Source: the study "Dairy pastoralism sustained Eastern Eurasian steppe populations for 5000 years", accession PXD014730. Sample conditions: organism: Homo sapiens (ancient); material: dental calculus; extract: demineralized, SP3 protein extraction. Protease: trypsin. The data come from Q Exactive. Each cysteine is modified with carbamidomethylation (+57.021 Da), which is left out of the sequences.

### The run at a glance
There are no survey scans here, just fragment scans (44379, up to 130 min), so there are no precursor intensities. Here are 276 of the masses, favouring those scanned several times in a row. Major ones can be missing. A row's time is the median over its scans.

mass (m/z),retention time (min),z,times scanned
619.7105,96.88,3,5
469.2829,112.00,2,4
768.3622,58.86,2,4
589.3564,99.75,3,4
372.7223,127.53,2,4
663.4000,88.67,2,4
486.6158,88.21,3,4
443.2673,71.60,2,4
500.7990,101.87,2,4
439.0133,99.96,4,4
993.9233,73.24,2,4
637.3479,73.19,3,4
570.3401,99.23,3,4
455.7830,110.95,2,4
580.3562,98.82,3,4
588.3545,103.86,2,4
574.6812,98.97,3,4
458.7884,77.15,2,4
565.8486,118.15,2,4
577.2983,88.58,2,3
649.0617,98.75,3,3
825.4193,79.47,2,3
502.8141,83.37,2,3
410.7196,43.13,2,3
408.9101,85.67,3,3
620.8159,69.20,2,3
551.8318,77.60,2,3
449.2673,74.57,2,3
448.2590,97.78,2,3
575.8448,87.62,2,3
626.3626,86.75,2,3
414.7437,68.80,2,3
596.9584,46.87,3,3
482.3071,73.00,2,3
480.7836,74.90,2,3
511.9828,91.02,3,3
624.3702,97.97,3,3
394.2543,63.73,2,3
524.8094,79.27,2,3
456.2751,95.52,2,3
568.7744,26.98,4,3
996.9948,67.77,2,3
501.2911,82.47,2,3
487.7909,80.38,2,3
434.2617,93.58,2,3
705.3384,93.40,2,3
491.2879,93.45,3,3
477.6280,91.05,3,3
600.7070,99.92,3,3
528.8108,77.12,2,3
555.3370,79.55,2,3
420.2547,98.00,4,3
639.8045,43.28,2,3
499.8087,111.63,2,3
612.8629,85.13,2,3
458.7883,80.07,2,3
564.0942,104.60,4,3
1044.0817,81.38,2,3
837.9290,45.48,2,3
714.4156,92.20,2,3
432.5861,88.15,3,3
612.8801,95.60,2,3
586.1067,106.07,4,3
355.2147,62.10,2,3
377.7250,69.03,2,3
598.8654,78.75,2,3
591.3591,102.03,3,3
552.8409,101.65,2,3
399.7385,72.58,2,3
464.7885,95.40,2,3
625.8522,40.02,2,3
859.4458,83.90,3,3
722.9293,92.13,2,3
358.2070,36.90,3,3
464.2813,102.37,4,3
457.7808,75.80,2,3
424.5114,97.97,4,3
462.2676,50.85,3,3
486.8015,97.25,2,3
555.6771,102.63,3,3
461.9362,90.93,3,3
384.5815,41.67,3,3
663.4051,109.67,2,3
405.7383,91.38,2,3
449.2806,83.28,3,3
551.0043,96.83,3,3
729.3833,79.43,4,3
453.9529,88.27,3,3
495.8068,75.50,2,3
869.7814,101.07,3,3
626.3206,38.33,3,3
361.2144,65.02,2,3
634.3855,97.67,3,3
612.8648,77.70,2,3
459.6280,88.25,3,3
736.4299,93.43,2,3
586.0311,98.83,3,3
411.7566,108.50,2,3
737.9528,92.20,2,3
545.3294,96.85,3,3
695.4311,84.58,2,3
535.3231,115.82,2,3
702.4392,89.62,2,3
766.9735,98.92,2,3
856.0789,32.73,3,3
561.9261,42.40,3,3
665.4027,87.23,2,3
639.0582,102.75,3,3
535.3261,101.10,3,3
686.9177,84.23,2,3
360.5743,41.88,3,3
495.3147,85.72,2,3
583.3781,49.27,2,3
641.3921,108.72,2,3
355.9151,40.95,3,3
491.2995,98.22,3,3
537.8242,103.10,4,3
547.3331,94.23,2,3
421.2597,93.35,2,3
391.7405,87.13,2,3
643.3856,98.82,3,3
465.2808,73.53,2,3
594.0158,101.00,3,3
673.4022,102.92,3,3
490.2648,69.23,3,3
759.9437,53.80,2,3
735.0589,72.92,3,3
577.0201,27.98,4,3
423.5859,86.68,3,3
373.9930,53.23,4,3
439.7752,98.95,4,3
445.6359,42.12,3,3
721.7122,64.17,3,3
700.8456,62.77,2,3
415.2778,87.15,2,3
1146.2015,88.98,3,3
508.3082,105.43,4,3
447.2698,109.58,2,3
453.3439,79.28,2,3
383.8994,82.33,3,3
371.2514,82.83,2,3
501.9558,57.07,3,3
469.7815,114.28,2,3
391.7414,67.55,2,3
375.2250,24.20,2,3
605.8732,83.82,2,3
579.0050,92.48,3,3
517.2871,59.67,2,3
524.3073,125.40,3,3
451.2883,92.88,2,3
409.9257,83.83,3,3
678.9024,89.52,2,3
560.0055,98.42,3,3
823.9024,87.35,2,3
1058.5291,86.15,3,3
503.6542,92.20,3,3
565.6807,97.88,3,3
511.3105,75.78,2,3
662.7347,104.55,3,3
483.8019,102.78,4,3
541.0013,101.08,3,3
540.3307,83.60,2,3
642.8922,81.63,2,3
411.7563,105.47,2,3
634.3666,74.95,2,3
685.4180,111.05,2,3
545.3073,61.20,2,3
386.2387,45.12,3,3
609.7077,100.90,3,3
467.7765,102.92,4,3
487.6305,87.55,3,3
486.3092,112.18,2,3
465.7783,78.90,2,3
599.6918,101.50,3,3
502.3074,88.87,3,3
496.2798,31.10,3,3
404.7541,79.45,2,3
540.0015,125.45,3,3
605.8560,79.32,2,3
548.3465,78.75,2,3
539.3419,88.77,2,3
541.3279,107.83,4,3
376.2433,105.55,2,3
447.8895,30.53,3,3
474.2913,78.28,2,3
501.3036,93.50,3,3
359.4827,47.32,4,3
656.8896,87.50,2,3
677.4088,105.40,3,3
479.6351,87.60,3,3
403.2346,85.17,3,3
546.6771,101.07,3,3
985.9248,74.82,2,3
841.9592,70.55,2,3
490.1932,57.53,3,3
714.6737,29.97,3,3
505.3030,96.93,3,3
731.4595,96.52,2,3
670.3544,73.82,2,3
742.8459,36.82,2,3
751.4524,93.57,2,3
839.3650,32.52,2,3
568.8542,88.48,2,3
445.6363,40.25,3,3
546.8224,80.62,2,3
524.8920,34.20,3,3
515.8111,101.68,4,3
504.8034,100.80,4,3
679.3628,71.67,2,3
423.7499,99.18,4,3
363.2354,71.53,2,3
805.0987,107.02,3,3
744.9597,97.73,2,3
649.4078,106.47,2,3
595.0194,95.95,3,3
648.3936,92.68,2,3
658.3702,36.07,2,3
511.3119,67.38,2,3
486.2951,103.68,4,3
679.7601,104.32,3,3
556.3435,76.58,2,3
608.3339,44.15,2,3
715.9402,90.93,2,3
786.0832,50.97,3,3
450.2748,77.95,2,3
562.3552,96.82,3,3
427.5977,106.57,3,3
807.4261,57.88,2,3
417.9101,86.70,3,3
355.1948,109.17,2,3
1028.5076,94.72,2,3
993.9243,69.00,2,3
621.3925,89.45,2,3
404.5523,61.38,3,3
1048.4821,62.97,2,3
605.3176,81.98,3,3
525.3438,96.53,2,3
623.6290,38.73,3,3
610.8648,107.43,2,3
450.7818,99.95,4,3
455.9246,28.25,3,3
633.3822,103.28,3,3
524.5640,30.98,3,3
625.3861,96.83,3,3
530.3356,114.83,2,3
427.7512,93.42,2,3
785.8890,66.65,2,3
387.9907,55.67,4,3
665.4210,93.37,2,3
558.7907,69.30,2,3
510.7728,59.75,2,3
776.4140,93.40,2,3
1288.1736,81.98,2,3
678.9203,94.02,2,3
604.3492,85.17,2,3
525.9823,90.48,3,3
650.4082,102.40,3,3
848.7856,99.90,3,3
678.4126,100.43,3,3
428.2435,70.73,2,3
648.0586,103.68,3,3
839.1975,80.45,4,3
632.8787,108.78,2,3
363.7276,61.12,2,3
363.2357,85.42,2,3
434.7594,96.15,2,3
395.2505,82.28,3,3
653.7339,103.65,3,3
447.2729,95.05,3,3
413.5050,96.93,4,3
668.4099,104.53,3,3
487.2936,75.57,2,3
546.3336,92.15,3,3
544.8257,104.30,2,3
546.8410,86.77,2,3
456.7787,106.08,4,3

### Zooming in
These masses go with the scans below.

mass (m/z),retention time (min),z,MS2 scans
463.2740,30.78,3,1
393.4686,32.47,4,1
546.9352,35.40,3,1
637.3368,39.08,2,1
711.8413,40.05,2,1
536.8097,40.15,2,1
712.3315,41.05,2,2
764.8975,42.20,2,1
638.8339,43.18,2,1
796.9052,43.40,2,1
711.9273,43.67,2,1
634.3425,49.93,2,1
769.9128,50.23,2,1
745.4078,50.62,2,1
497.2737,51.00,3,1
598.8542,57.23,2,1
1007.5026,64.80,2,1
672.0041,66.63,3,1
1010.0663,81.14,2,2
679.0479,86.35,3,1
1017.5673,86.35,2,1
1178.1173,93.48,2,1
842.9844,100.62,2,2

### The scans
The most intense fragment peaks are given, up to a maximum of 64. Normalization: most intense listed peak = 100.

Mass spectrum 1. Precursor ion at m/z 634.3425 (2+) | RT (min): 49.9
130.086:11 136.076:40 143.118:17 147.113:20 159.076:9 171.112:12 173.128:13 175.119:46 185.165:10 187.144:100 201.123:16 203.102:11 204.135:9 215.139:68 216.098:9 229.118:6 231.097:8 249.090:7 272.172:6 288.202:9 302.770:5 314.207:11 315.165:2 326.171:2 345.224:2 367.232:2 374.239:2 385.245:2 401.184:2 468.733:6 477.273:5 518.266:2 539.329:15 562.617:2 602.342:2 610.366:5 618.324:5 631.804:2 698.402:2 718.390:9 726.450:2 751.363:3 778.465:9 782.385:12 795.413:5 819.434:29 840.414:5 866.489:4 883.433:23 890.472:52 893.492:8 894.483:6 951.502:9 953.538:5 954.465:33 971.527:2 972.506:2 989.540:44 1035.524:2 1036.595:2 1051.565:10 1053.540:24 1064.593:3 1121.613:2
What each peak is: Y immonium = 136.076; internal VA-CO = 143.118; internal VA = 171.112; y1+ = 175.119; a2+ = 187.144; b2+ = 215.139; internal TM[Oxidation] = 249.090; y2+ = 288.202; b3+ = 314.207; b4-H2O+ = 367.232; b4+ = 385.245; y8-H2O++ = 468.733; y9-H2O++ = 518.266; prec-CH4SO++ = 602.342; y5-NH3+ = 618.324; y6-CH4SO+ = 718.390; y6+ = 782.385; y7-CH4SO+ = 819.434; y7+ = 883.433; y8-CH4SO+ = 890.472; y8+ = 954.465; y9-CH4SO+ = 989.540; y9-H2O+ = 1035.524; y9+ = 1053.540
Best hit: TLVATM[Oxidation]PSYLR (75%)

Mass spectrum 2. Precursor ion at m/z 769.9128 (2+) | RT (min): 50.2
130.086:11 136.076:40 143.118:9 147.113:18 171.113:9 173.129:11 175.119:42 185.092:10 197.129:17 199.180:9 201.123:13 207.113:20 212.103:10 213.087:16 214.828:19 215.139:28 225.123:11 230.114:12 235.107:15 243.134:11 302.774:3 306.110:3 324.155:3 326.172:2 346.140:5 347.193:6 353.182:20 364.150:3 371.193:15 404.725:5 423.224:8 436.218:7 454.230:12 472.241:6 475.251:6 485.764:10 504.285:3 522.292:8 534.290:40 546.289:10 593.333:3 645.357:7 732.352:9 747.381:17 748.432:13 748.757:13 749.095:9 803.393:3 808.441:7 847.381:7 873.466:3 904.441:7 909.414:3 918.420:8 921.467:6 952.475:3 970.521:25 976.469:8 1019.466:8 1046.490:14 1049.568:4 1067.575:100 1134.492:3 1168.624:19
What each peak is: y1-NH3+ = 130.086; internal VA-CO = 143.118; y1+ = 147.113; internal VA = 171.113; internal QT-H2O = 212.103; a2+ = 215.139; b2-H2O+ = 225.123; internal QT = 230.114; b2+ = 243.134; internal PPE = 324.155; internal PEV = 326.172; y3+ = 347.193; b3-H2O+ = 353.182; b3+ = 371.193; internal PPEV = 423.224; b4-H2O+ = 454.230; b4+ = 472.241; y4+ = 475.251; y9++ = 485.764; internal PPEVV = 522.292; y10++ = 534.290; y5+ = 546.289; internal PPEVVA = 593.333; y6+ = 645.357; y8+ = 873.466; y9+ = 970.521; y10-H2O+ = 1049.568; y10+ = 1067.575; y11+ = 1168.624
Best hit: ELQTPPEVVAQAEK (90%)

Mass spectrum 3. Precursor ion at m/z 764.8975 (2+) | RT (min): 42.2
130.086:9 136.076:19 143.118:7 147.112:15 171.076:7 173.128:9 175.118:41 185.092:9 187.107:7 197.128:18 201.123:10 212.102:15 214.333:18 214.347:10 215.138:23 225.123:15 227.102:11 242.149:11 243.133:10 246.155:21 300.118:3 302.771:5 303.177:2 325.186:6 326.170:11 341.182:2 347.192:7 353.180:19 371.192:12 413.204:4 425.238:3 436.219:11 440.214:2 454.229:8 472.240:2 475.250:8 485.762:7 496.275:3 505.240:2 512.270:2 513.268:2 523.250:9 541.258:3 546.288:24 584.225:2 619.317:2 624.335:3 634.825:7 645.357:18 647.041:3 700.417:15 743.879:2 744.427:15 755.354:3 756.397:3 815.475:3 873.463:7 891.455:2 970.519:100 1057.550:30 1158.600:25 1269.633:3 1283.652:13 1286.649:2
What each peak is: y1-NH3+ = 130.086; y1+ = 147.112; internal SP = 185.092; a2+ = 215.138; b2-H2O+ = 225.123; internal PE = 227.102; internal LQ = 242.149; b2+ = 243.133; internal PEV = 326.170; y3+ = 347.192; b3-H2O+ = 353.180; b3+ = 371.192; internal SPEV = 413.204; internal PEVV = 425.238; b4-H2O+ = 454.229; b4+ = 472.240; y4+ = 475.250; y9++ = 485.762; internal PEVVA = 496.275; b5-H2O+ = 541.258; y5+ = 546.288; internal PEVVAQ = 624.335; y12-H2O++ = 634.825; y6+ = 645.357; y7+ = 744.427; y8+ = 873.463; y9+ = 970.519; y10+ = 1057.550; y11+ = 1158.600; y12-NH3+ = 1269.633; y12+ = 1286.649
Best hit: ELQTSPEVVAQAEK (99%)

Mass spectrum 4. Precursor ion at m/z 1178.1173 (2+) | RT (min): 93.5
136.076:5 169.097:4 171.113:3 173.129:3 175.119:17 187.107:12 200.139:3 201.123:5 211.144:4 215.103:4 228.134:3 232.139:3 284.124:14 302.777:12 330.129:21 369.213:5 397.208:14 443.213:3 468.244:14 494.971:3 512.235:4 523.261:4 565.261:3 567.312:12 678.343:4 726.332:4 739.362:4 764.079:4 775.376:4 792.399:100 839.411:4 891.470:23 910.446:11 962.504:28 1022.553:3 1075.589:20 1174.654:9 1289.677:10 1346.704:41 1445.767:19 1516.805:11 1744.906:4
What each peak is: Y immonium = 136.076; internal PA = 169.097; internal AV = 171.113; y1+ = 175.119; a2+ = 187.107; internal LP = 211.144; b2+ = 215.103; internal AVG = 228.134; y2+ = 232.139; internal PAD = 284.124; b3+ = 330.129; internal VPAT = 369.213; internal DLPA = 397.208; b4+ = 443.213; internal PADLA = 468.244; y5+ = 523.261; internal PADLAV = 567.312; b7+ = 726.332; y8-NH3+ = 775.376; y8+ = 792.399; b8+ = 839.411; y9+ = 891.470; b9+ = 910.446; y10+ = 962.504; y11+ = 1075.589; y12+ = 1174.654; y13+ = 1289.677; y14+ = 1346.704; y15+ = 1445.767; y16+ = 1516.805; y18+ = 1744.906
Best hit: DVDLPADLAVGDVLAVPATGAYGR (99%)

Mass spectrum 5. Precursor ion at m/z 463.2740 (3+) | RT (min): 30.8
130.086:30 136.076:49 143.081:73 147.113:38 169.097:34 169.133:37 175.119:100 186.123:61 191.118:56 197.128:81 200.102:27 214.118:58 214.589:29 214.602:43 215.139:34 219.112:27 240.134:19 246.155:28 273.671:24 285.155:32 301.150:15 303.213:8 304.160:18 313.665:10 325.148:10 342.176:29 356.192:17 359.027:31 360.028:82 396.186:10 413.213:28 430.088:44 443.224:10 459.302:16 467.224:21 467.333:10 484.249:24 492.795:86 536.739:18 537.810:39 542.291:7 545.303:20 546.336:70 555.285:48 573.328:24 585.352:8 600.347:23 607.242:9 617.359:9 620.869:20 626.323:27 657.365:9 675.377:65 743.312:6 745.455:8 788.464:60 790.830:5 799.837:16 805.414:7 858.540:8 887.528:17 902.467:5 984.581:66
What each peak is: y1+ = 175.119; a2+ = 191.118; b2+ = 219.112; y5++ = 273.671; y2+ = 303.213; y4+ = 459.302; b5-NH3+ = 484.249; y9++ = 492.795; y5+ = 546.336; y11++ = 585.352; b6+ = 600.347; y12++ = 620.869; y6-H2O+ = 657.365; y6+ = 675.377; y7+ = 788.464; y8+ = 887.528; y9+ = 984.581
Best hit: FAGKPVIESGVKR (99%)

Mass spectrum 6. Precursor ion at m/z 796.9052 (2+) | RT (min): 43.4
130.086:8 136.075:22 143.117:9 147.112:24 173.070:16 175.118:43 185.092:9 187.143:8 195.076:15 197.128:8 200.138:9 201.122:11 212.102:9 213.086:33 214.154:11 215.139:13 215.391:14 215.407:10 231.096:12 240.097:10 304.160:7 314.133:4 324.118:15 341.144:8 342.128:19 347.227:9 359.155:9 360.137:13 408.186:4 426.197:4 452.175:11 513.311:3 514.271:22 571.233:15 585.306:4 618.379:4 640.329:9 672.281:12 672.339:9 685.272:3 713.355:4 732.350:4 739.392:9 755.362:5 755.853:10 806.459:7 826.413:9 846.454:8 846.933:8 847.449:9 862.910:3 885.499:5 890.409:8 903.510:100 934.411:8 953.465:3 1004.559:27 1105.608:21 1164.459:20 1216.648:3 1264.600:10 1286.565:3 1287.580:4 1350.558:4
What each peak is: y1-NH3+ = 130.086; y1+ = 147.112; internal PS = 185.092; internal TL-CO = 187.143; internal TL-H2O = 197.128; internal TV = 201.122; b2-H2O+ = 213.086; internal TL = 215.139; b2+ = 231.096; internal TEQ-H2O = 341.144; b3-H2O+ = 342.128; y3+ = 347.227; internal TEQ = 359.155; b3+ = 360.137; b5-H2O+ = 571.233; y6+ = 618.379; b6-H2O+ = 672.281; y8+ = 806.459; y9-H2O+ = 885.499; y9+ = 903.510; y10+ = 1004.559; y11+ = 1105.608; y12-NH3+ = 1216.648
Best hit: [Acetyl]-STEQTTPSTGTLTVK (99%)

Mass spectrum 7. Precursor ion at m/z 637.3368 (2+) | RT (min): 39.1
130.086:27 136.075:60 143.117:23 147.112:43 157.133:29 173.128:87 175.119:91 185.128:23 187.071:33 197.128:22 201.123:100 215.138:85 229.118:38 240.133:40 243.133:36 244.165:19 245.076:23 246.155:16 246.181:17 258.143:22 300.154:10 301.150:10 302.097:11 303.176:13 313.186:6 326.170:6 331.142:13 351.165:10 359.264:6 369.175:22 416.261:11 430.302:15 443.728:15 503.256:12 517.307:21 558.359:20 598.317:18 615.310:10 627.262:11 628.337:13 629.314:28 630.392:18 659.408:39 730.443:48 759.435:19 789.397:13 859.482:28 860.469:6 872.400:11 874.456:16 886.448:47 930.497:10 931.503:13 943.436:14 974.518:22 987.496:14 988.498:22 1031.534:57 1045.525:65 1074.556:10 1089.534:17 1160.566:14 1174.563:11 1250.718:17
What each peak is: y1-NH3+ = 130.086; y1+ = 147.112; a2+ = 215.138; b2+ = 243.133; y2+ = 246.181; b3+ = 300.154; internal ATGA = 301.150; internal EGD = 302.097; internal GAAI = 313.186; y3+ = 359.264; y4+ = 430.302; y6+ = 558.359; y7+ = 659.408; y8+ = 730.443; y9+ = 859.482; y10+ = 974.518; y11+ = 1031.534; y12+ = 1160.566
Best hit: LEGDEATGAAIVK (99%)

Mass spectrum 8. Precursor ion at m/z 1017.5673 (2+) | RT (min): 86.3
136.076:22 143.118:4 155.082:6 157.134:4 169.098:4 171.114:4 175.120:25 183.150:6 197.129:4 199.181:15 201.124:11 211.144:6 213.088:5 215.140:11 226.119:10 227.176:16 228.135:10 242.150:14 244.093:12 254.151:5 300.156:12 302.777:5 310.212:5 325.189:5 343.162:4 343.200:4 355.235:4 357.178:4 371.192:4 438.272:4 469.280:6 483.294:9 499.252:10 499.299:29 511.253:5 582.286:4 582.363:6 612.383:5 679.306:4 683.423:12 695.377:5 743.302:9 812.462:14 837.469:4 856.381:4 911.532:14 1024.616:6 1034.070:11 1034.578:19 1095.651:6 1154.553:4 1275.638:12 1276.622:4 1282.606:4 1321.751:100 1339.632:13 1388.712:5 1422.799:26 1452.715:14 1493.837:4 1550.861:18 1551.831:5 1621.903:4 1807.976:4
What each peak is: y1+ = 175.120; internal LP-CO = 183.150; a2+ = 199.181; internal LP = 211.144; internal PD = 213.088; internal PQ = 226.119; b2+ = 227.176; internal QV = 228.135; internal DAG = 244.093; internal LAD = 300.156; internal PQV = 325.189; internal LADA = 371.192; internal LPQV = 438.272; y4+ = 499.299; y5+ = 612.383; y6+ = 683.423; b8-H2O+ = 695.377; y7+ = 812.462; y12+ = 1321.751; y13+ = 1422.799; y14+ = 1493.837; y15+ = 1550.861; y16+ = 1621.903; y18+ = 1807.976
Best hit: ILADAGATPDALIEALPQVR (99%)

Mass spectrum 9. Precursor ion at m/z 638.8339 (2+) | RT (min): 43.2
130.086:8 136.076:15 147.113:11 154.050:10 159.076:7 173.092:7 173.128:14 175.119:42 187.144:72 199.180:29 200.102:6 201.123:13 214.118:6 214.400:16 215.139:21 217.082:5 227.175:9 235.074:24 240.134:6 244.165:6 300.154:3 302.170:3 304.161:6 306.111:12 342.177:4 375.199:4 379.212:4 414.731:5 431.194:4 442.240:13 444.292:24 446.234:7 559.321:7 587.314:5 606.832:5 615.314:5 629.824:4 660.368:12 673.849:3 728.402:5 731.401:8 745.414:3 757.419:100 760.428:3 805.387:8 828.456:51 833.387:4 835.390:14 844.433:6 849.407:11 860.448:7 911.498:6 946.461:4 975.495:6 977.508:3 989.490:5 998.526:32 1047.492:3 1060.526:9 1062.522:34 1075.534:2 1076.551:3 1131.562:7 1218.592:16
What each peak is: y1+ = 175.119; a2+ = 187.144; b2+ = 215.139; internal TD = 217.082; internal AM[Dioxidation] = 235.074; internal AM[Dioxidation]A = 306.111; y7++ = 379.212; y8++ = 414.731; b4-H2O+ = 431.194; y4+ = 444.292; y5+ = 559.321; prec-H2O++ = 629.824; y6+ = 660.368; y7+ = 757.419; y8+ = 828.456; y10+ = 1062.522
Best hit: TIAM[Dioxidation]APTDGLVR (85%)

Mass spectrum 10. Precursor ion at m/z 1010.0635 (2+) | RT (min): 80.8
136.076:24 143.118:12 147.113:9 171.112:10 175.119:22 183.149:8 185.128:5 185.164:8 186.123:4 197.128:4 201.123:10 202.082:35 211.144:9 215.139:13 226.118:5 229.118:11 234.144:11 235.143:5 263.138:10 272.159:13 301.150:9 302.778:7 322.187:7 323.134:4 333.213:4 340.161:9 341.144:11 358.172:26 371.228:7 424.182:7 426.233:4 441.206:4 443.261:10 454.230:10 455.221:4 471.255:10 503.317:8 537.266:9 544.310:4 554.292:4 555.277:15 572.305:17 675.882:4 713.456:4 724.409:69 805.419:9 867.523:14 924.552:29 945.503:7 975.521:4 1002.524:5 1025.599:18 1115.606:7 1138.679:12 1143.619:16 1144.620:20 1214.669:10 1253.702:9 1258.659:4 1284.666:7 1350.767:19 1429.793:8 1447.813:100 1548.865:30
What each peak is: internal GI-CO = 143.118; y1+ = 147.113; internal GI = 171.112; internal PL-CO = 183.149; internal IT-H2O = 197.128; internal DI-CO = 201.123; b2+ = 202.082; internal PL = 211.144; internal IT = 215.139; internal DI = 229.118; y2+ = 234.144; internal GIT = 272.159; b3+ = 301.150; y3+ = 333.213; b4-H2O+ = 340.161; b4-NH3+ = 341.144; b4+ = 358.172; internal VGIT = 371.228; a5+ = 443.261; b5-NH3+ = 454.230; b5+ = 471.255; y5+ = 503.317; a6+ = 544.310; b6-H2O+ = 554.292; b6-NH3+ = 555.277; b6+ = 572.305; y14++ = 675.882; y7+ = 713.456; y15++ = 724.409; y9+ = 867.523; y10+ = 924.552; y11+ = 1025.599; y12+ = 1138.679; y13+ = 1253.702; y14+ = 1350.767; y15-H2O+ = 1429.793; y15+ = 1447.813; y16+ = 1548.865
Best hit: SNVGITPPDITGPGPLGLVSK (99%)

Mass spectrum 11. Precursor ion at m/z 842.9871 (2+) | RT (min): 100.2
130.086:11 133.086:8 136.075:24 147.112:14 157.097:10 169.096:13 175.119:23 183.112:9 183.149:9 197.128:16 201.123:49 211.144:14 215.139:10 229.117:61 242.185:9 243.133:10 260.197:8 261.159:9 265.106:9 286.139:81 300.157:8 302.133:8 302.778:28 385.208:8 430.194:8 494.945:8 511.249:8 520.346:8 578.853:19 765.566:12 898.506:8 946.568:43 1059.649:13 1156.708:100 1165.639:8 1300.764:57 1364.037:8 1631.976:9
What each peak is: y1-NH3+ = 130.086; y1+ = 147.112; internal GV = 157.097; internal PL-CO = 183.149; a2+ = 201.123; internal PL = 211.144; b2+ = 229.117; y2-H2O+ = 242.185; y2+ = 260.197; internal FI = 261.159; b3+ = 286.139; b4+ = 385.208; b6-H2O+ = 511.249; y4+ = 520.346; y11++ = 578.853; y9+ = 946.568; y10+ = 1059.649; y11+ = 1156.708; y13+ = 1300.764
Best hit: DLGVGSPLGANLAFILK (99%)

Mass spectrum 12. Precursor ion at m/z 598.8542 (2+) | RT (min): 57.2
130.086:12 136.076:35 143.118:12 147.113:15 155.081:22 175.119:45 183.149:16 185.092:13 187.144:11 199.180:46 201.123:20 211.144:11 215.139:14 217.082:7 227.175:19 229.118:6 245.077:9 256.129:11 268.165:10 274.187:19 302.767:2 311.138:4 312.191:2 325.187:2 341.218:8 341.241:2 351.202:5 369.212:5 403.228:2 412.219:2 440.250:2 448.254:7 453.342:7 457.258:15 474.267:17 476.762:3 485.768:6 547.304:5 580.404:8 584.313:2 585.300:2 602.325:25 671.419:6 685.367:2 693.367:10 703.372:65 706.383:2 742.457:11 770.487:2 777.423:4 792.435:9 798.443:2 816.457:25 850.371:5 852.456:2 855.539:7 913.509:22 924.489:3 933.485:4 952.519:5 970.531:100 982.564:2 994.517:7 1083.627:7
What each peak is: internal GP = 155.081; y1+ = 175.119; internal PL-CO = 183.149; internal LT-CO = 187.144; a2+ = 199.180; internal EV-CO = 201.123; internal PL = 211.144; internal LT = 215.139; b2+ = 227.175; internal EV = 229.118; internal LGP = 268.165; y2+ = 274.187; internal PLT = 312.191; internal GPLT = 369.212; y3+ = 403.228; internal PLTQ = 440.250; y8-H2O++ = 448.254; y8++ = 457.258; y4+ = 474.267; y9-H2O++ = 476.762; y9++ = 485.768; y5-H2O+ = 584.313; y5-NH3+ = 585.300; y5+ = 602.325; y6-H2O+ = 685.367; y6+ = 703.372; y7-H2O+ = 798.443; y7+ = 816.457; y8+ = 913.509; y9-H2O+ = 952.519; y9+ = 970.531
Best hit: LLGPLTQAEVR (99%)

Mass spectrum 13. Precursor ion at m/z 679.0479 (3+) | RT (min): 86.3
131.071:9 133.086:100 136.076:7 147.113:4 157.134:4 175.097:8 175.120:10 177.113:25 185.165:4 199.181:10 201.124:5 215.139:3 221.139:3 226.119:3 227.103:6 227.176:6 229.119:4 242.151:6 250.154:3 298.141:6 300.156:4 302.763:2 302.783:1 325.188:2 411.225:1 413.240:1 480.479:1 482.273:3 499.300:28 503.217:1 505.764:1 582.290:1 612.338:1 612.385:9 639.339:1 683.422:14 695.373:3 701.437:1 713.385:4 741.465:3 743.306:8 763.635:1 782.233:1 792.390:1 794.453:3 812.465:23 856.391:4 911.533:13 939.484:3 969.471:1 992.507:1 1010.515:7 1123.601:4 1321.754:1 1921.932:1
What each peak is: y1+ = 175.120; a2+ = 199.181; b2+ = 227.176; y4++ = 250.154; internal LAD = 300.156; internal PQV = 325.188; internal EALP = 411.225; b4+ = 413.240; y4-NH3+ = 482.273; y4+ = 499.300; b7+ = 612.338; y5+ = 612.385; internal PDALIE = 639.339; y6+ = 683.422; b8-H2O+ = 695.373; b8+ = 713.385; y7-H2O+ = 794.453; y7+ = 812.465; y12+ = 1321.754
Best hit: ILADAGATPDALIEALPQVR with an M+1 precursor (90%)

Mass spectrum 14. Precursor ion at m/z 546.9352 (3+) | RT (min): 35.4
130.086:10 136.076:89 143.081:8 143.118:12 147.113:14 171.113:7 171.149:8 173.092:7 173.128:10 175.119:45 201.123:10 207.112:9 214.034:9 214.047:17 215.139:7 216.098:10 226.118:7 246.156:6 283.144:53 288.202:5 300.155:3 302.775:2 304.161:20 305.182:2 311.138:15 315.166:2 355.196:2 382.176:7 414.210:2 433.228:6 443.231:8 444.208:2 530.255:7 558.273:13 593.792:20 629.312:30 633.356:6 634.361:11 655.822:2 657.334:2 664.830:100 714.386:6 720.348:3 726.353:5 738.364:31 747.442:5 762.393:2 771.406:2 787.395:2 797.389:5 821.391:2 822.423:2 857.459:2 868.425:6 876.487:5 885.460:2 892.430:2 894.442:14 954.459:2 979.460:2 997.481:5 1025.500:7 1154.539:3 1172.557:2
What each peak is: Y immonium = 136.076; internal AA = 143.081; internal AT = 173.092; y1+ = 175.119; a2+ = 283.144; y2+ = 304.161; b2+ = 311.138; internal AAAT = 315.166; b3+ = 382.176; y8++ = 443.231; y4+ = 530.255; y10++ = 558.273; y11++ = 593.792; y12++ = 629.312; y13-H2O++ = 655.822; y13++ = 664.830; y6-NH3+ = 726.353; y14++ = 738.364; y7-NH3+ = 797.389; y8-NH3+ = 868.425; y8+ = 885.460
Best hit: YFAAATEAAGRPEER (99%)

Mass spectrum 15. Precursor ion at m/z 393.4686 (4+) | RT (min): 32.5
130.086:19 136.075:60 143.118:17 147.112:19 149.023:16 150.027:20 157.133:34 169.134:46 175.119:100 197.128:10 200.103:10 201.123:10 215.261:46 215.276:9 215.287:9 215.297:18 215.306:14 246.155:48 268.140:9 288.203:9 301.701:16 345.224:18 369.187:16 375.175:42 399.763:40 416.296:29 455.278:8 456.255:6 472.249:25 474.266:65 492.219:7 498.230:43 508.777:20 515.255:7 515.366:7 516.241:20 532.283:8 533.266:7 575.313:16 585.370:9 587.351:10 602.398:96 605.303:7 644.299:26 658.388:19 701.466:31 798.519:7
What each peak is: internal PV-CO = 169.134; y1+ = 175.119; internal PV = 197.128; b2-H2O+ = 268.140; y5++ = 301.701; b3-H2O+ = 369.187; y7++ = 399.763; y3+ = 416.296; y8-H2O++ = 455.278; b4-H2O+ = 498.230; internal RTEQ = 515.255; y4+ = 515.366; b4+ = 516.241; y5-NH3+ = 585.370; y5+ = 602.398; b5+ = 644.299; y6+ = 701.466; y7+ = 798.519
Best hit: ERTEQEPVSVLKR (99%)

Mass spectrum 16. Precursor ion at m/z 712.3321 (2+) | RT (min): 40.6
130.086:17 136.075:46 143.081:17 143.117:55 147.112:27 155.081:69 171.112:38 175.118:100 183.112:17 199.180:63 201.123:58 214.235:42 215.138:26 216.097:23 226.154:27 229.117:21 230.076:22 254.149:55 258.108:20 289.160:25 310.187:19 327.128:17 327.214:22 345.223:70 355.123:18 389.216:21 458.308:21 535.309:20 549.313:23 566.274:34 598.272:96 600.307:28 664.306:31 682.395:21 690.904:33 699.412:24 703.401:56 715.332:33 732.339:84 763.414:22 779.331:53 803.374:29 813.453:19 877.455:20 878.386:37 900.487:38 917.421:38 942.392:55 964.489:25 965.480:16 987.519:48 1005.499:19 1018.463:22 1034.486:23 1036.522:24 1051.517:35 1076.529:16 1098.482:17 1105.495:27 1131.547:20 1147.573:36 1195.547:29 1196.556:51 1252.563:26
What each peak is: Y immonium = 136.075; y1+ = 175.118; a2+ = 201.123; b2+ = 229.117; internal VPG = 254.149; y3-H2O+ = 327.214; y3+ = 345.223; y11-CH4SO++ = 566.274; y11++ = 598.272; y6-CH4SO+ = 600.307; y6+ = 664.306; y7-CH4SO+ = 715.332; y7+ = 779.331; y8+ = 942.392; y10-CH4SO+ = 1034.486; y10+ = 1098.482
Best hit: EVPGVYDM[Oxidation]GN[Deamidated]AVR (98%)

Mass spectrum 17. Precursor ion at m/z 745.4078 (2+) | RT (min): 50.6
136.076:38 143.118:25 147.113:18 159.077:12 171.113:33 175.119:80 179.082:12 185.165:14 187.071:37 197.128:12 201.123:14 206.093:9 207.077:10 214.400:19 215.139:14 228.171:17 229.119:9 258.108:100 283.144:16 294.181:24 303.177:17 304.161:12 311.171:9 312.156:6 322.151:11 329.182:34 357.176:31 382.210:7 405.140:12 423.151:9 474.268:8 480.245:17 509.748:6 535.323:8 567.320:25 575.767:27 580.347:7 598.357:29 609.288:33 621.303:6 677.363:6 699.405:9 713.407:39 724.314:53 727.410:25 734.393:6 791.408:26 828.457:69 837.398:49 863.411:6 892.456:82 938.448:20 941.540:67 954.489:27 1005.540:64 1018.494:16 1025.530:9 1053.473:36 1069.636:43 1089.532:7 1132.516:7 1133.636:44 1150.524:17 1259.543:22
What each peak is: a2+ = 159.077; y1+ = 175.119; b2+ = 187.071; b3+ = 258.108; y2+ = 304.161; a4+ = 329.182; b4+ = 357.176; y4+ = 474.268; y10-CH4SO++ = 535.323; y10++ = 567.320; b6-H2O+ = 580.347; b6+ = 598.357; y5+ = 621.303; b7+ = 699.405; prec-CH4SO++ = 713.407; y7-CH4SO+ = 727.410; y6+ = 734.393; y7+ = 791.408; y8-CH4SO+ = 828.457; y8+ = 892.456; y9-CH4SO+ = 941.540; y9+ = 1005.540; y10-CH4SO+ = 1069.636; y10+ = 1133.636
Best hit: GEAVKITGLM[Oxidation]GIER (99%)

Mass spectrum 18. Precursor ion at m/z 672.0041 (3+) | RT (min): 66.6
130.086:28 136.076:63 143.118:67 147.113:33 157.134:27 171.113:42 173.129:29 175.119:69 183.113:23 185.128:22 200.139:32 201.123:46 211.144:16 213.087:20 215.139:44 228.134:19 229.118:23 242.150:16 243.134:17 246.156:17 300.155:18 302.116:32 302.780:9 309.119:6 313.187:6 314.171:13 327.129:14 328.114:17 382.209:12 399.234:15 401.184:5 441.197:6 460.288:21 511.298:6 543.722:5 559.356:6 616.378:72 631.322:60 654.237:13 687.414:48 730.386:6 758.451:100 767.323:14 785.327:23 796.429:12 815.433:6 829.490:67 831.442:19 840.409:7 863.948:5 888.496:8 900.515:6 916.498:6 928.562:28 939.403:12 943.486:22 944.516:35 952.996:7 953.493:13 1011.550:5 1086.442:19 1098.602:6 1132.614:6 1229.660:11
What each peak is: y1+ = 175.119; b2-H2O+ = 213.087; internal AGV = 228.134; internal VAA = 242.150; y2+ = 246.156; internal PGM[Oxidation] = 302.116; internal VAAA = 313.187; b3-H2O+ = 327.129; b3-NH3+ = 328.114; internal PGM[Oxidation]V = 401.184; internal PDDL = 441.197; y4+ = 460.288; y5+ = 559.356; y6+ = 616.378; b6-H2O+ = 654.237; y7+ = 687.414; y8+ = 758.451; b7-H2O+ = 767.323; b7+ = 785.327; y9+ = 829.490; y10+ = 928.562; b9+ = 939.403; b10+ = 1086.442; y12+ = 1132.614; y13+ = 1229.660
Best hit: ETNPDDLPGM[Oxidation]VAAAGVLTAR (99%)

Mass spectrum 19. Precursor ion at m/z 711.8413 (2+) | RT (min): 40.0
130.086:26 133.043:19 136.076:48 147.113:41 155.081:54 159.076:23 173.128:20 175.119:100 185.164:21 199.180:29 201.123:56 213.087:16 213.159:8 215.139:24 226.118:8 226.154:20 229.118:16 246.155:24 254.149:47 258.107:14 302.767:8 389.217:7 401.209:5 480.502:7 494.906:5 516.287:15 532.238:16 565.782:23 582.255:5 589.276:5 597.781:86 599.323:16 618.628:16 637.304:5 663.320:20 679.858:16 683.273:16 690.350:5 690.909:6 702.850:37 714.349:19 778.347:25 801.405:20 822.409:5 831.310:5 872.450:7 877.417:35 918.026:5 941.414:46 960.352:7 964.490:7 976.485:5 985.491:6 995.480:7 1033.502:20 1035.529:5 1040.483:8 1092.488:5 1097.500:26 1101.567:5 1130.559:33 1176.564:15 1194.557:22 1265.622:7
Compared with scan 16, the neutral mass is about 0.98 Da lighter. Recurring here: that scan's b2+ and y1+. Moved by the same mass, divided by the ion's charge: that scan's y6+ to 663.320, y7+ to 778.347, y8+ to 941.414, y10+ to 1097.500, y11++ to 597.781.
What each peak is: Y immonium = 136.076; y1+ = 175.119; a2+ = 201.123; b2+ = 229.118; internal VPG = 254.149; y5+ = 516.287; internal PGVYD = 532.238; y11-CH4SO++ = 565.782; y11++ = 597.781; y6-CH4SO+ = 599.323; y6+ = 663.320; y7-CH4SO+ = 714.349; y7+ = 778.347; y8-CH4SO+ = 877.417; y8+ = 941.414; y9-CH4SO+ = 976.485; y10-CH4SO+ = 1033.502; y9+ = 1040.483; y10+ = 1097.500; y11-CH4SO+ = 1130.559; y11+ = 1194.557
Best hit: EVPGVYDM[Oxidation]GNAVR (99%)

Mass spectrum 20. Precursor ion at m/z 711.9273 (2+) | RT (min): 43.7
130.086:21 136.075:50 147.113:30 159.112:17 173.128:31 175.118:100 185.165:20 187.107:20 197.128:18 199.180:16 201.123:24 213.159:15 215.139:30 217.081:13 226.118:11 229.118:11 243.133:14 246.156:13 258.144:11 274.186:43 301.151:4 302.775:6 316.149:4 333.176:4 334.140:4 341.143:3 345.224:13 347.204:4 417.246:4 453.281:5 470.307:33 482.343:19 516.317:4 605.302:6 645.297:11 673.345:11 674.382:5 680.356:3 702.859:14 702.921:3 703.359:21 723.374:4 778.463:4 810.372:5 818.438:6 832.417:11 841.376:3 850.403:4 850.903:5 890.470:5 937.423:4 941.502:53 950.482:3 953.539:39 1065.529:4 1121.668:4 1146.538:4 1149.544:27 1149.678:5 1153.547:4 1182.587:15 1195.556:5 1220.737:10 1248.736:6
What each peak is: y1+ = 175.118; a2+ = 185.165; b2+ = 213.159; y2+ = 274.186; y4-NH3+ = 453.281; y4+ = 470.307; b4+ = 482.343; prec-H2O++ = 702.921; y9+ = 941.502; b9+ = 953.539; a12+ = 1220.737; b12+ = 1248.736
Best hit: VLLRPSGTEPVVR (90%)

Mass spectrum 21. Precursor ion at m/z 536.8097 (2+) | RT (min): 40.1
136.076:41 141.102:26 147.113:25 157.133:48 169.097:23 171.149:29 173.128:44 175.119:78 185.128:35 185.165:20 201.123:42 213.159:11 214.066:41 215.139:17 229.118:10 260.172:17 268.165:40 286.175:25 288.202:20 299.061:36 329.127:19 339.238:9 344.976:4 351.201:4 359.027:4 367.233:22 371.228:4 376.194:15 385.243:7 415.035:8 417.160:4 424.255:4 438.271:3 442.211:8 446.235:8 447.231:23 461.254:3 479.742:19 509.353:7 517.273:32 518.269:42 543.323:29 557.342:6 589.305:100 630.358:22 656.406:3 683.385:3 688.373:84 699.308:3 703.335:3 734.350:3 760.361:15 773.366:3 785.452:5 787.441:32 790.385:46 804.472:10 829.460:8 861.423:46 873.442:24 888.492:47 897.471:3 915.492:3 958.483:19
What each peak is: a2+ = 157.133; internal TV-CO = 173.128; y1+ = 175.119; b2+ = 185.128; internal TV = 201.123; internal IT = 215.139; b3-H2O+ = 268.165; b3+ = 286.175; b4-H2O+ = 367.233; internal TVVA = 371.228; y4+ = 376.194; b4+ = 385.243; y5+ = 447.231; y6+ = 518.269; y7+ = 589.305; y8+ = 688.373; y9+ = 787.441; y10+ = 888.492
Best hit: AITVVAAASGGR (99%)

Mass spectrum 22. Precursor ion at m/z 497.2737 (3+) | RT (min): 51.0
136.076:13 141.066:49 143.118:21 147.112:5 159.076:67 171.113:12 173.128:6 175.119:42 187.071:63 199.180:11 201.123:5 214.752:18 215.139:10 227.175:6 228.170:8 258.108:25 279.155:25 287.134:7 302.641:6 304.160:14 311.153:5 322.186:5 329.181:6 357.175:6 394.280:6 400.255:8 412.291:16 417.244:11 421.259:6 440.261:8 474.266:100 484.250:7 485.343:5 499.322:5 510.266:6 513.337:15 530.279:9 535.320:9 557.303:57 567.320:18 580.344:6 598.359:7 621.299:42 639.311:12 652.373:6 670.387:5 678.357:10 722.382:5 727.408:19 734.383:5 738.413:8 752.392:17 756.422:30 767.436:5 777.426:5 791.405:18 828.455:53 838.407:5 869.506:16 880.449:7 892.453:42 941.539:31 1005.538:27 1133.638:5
The same neutral mass as scan 17, in a different charge state and at about the same time. The peaks in common include that scan's y4+, y5+, y6+, y7+, y8+, y9+, y10+ and y10++.
What each peak is: internal AV-CO = 143.118; a2+ = 159.076; internal AV = 171.113; y1+ = 175.119; b2+ = 187.071; internal IT = 215.139; internal VK = 228.170; b3+ = 258.108; y5-CH4SO++ = 279.155; y2-NH3+ = 287.134; y5-NH3++ = 302.641; y2+ = 304.160; y5++ = 311.153; a4+ = 329.181; b4+ = 357.175; internal KITG = 400.255; internal AVKI = 412.291; y3+ = 417.244; y4+ = 474.266; y10-CH4SO++ = 535.320; y5-CH4SO+ = 557.303; y10++ = 567.320; b6-H2O+ = 580.344; b6+ = 598.359; y5+ = 621.299; y12++ = 652.373; y6-CH4SO+ = 670.387; y7-CH4SO+ = 727.408; y6+ = 734.383; b8-H2O+ = 738.413; b8+ = 756.422; y7+ = 791.405; y8-CH4SO+ = 828.455; b9+ = 869.506; y8+ = 892.453; y9-CH4SO+ = 941.539; y9+ = 1005.538; y10+ = 1133.638
Best hit: GEAVKITGLM[Oxidation]GIER (99%)

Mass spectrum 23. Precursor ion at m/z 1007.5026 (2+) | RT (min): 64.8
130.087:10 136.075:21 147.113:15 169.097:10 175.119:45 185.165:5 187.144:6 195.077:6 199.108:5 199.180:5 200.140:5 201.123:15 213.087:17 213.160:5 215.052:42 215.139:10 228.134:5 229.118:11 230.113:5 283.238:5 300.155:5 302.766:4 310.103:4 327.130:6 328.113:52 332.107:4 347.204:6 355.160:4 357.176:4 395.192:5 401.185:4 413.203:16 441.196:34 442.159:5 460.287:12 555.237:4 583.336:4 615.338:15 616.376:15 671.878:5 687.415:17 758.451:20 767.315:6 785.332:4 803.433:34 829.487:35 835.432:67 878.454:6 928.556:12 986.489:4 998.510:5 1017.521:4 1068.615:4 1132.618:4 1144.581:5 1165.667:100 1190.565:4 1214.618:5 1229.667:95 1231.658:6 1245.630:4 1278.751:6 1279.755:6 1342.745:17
Same neutral mass as scan 18, at another charge, but 2 min earlier. The peaks in common include that scan's y4+, y6+, y7+, y8+, y9+, y10+, y12+ and y13+.
What each peak is: y1+ = 175.119; internal VL-CO = 185.165; internal LT-CO = 187.144; internal DL-CO = 201.123; b2-H2O+ = 213.087; internal VL = 213.160; internal LT = 215.139; internal AGV = 228.134; internal DL = 229.118; b3-H2O+ = 327.130; b3-NH3+ = 328.113; y3+ = 347.204; internal PGM[Oxidation]V = 401.185; internal PDDL = 441.196; internal NPDD = 442.159; y4+ = 460.287; y13-CH4SO++ = 583.336; y13++ = 615.338; y6+ = 616.376; y14++ = 671.878; y7+ = 687.415; y8+ = 758.451; b7-H2O+ = 767.315; b7+ = 785.332; y17-CH4SO++ = 803.433; y9+ = 829.487; y17++ = 835.432; y10+ = 928.556; y12-CH4SO+ = 1068.615; y12+ = 1132.618; y13-CH4SO+ = 1165.667; y13+ = 1229.667; y14-CH4SO+ = 1278.751; y14-CH4SO+ isotope = 1279.755; y14+ = 1342.745
Best hit: ETNPDDLPGM[Oxidation]VAAAGVLTAR (99%)

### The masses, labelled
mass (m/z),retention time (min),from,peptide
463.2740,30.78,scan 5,FAGKPVIESGVKR
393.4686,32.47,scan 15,ERTEQEPVSVLKR
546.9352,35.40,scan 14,YFAAATEAAGRPEER
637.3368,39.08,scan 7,LEGDEATGAAIVK
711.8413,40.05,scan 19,EVPGVYDM[Oxidation]GNAVR
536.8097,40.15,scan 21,AITVVAAASGGR
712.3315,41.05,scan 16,EVPGVYDM[Oxidation]GN[Deamidated]AVR
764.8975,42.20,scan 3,ELQTSPEVVAQAEK
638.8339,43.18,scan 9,TIAM[Dioxidation]APTDGLVR
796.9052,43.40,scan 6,[Acetyl]-STEQTTPSTGTLTVK
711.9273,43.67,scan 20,VLLRPSGTEPVVR
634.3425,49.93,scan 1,TLVATM[Oxidation]PSYLR (uncertain)
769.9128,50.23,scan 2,ELQTPPEVVAQAEK
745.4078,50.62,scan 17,GEAVKITGLM[Oxidation]GIER
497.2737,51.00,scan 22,GEAVKITGLM[Oxidation]GIER
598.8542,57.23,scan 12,LLGPLTQAEVR
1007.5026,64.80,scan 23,ETNPDDLPGM[Oxidation]VAAAGVLTAR
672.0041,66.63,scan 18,ETNPDDLPGM[Oxidation]VAAAGVLTAR
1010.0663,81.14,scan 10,SNVGITPPDITGPGPLGLVSK
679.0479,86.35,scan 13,ILADAGATPDALIEALPQVR with an M+1 precursor
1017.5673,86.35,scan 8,ILADAGATPDALIEALPQVR
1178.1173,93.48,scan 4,DVDLPADLAVGDVLAVPATGAYGR
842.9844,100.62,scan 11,DLGVGSPLGANLAFILK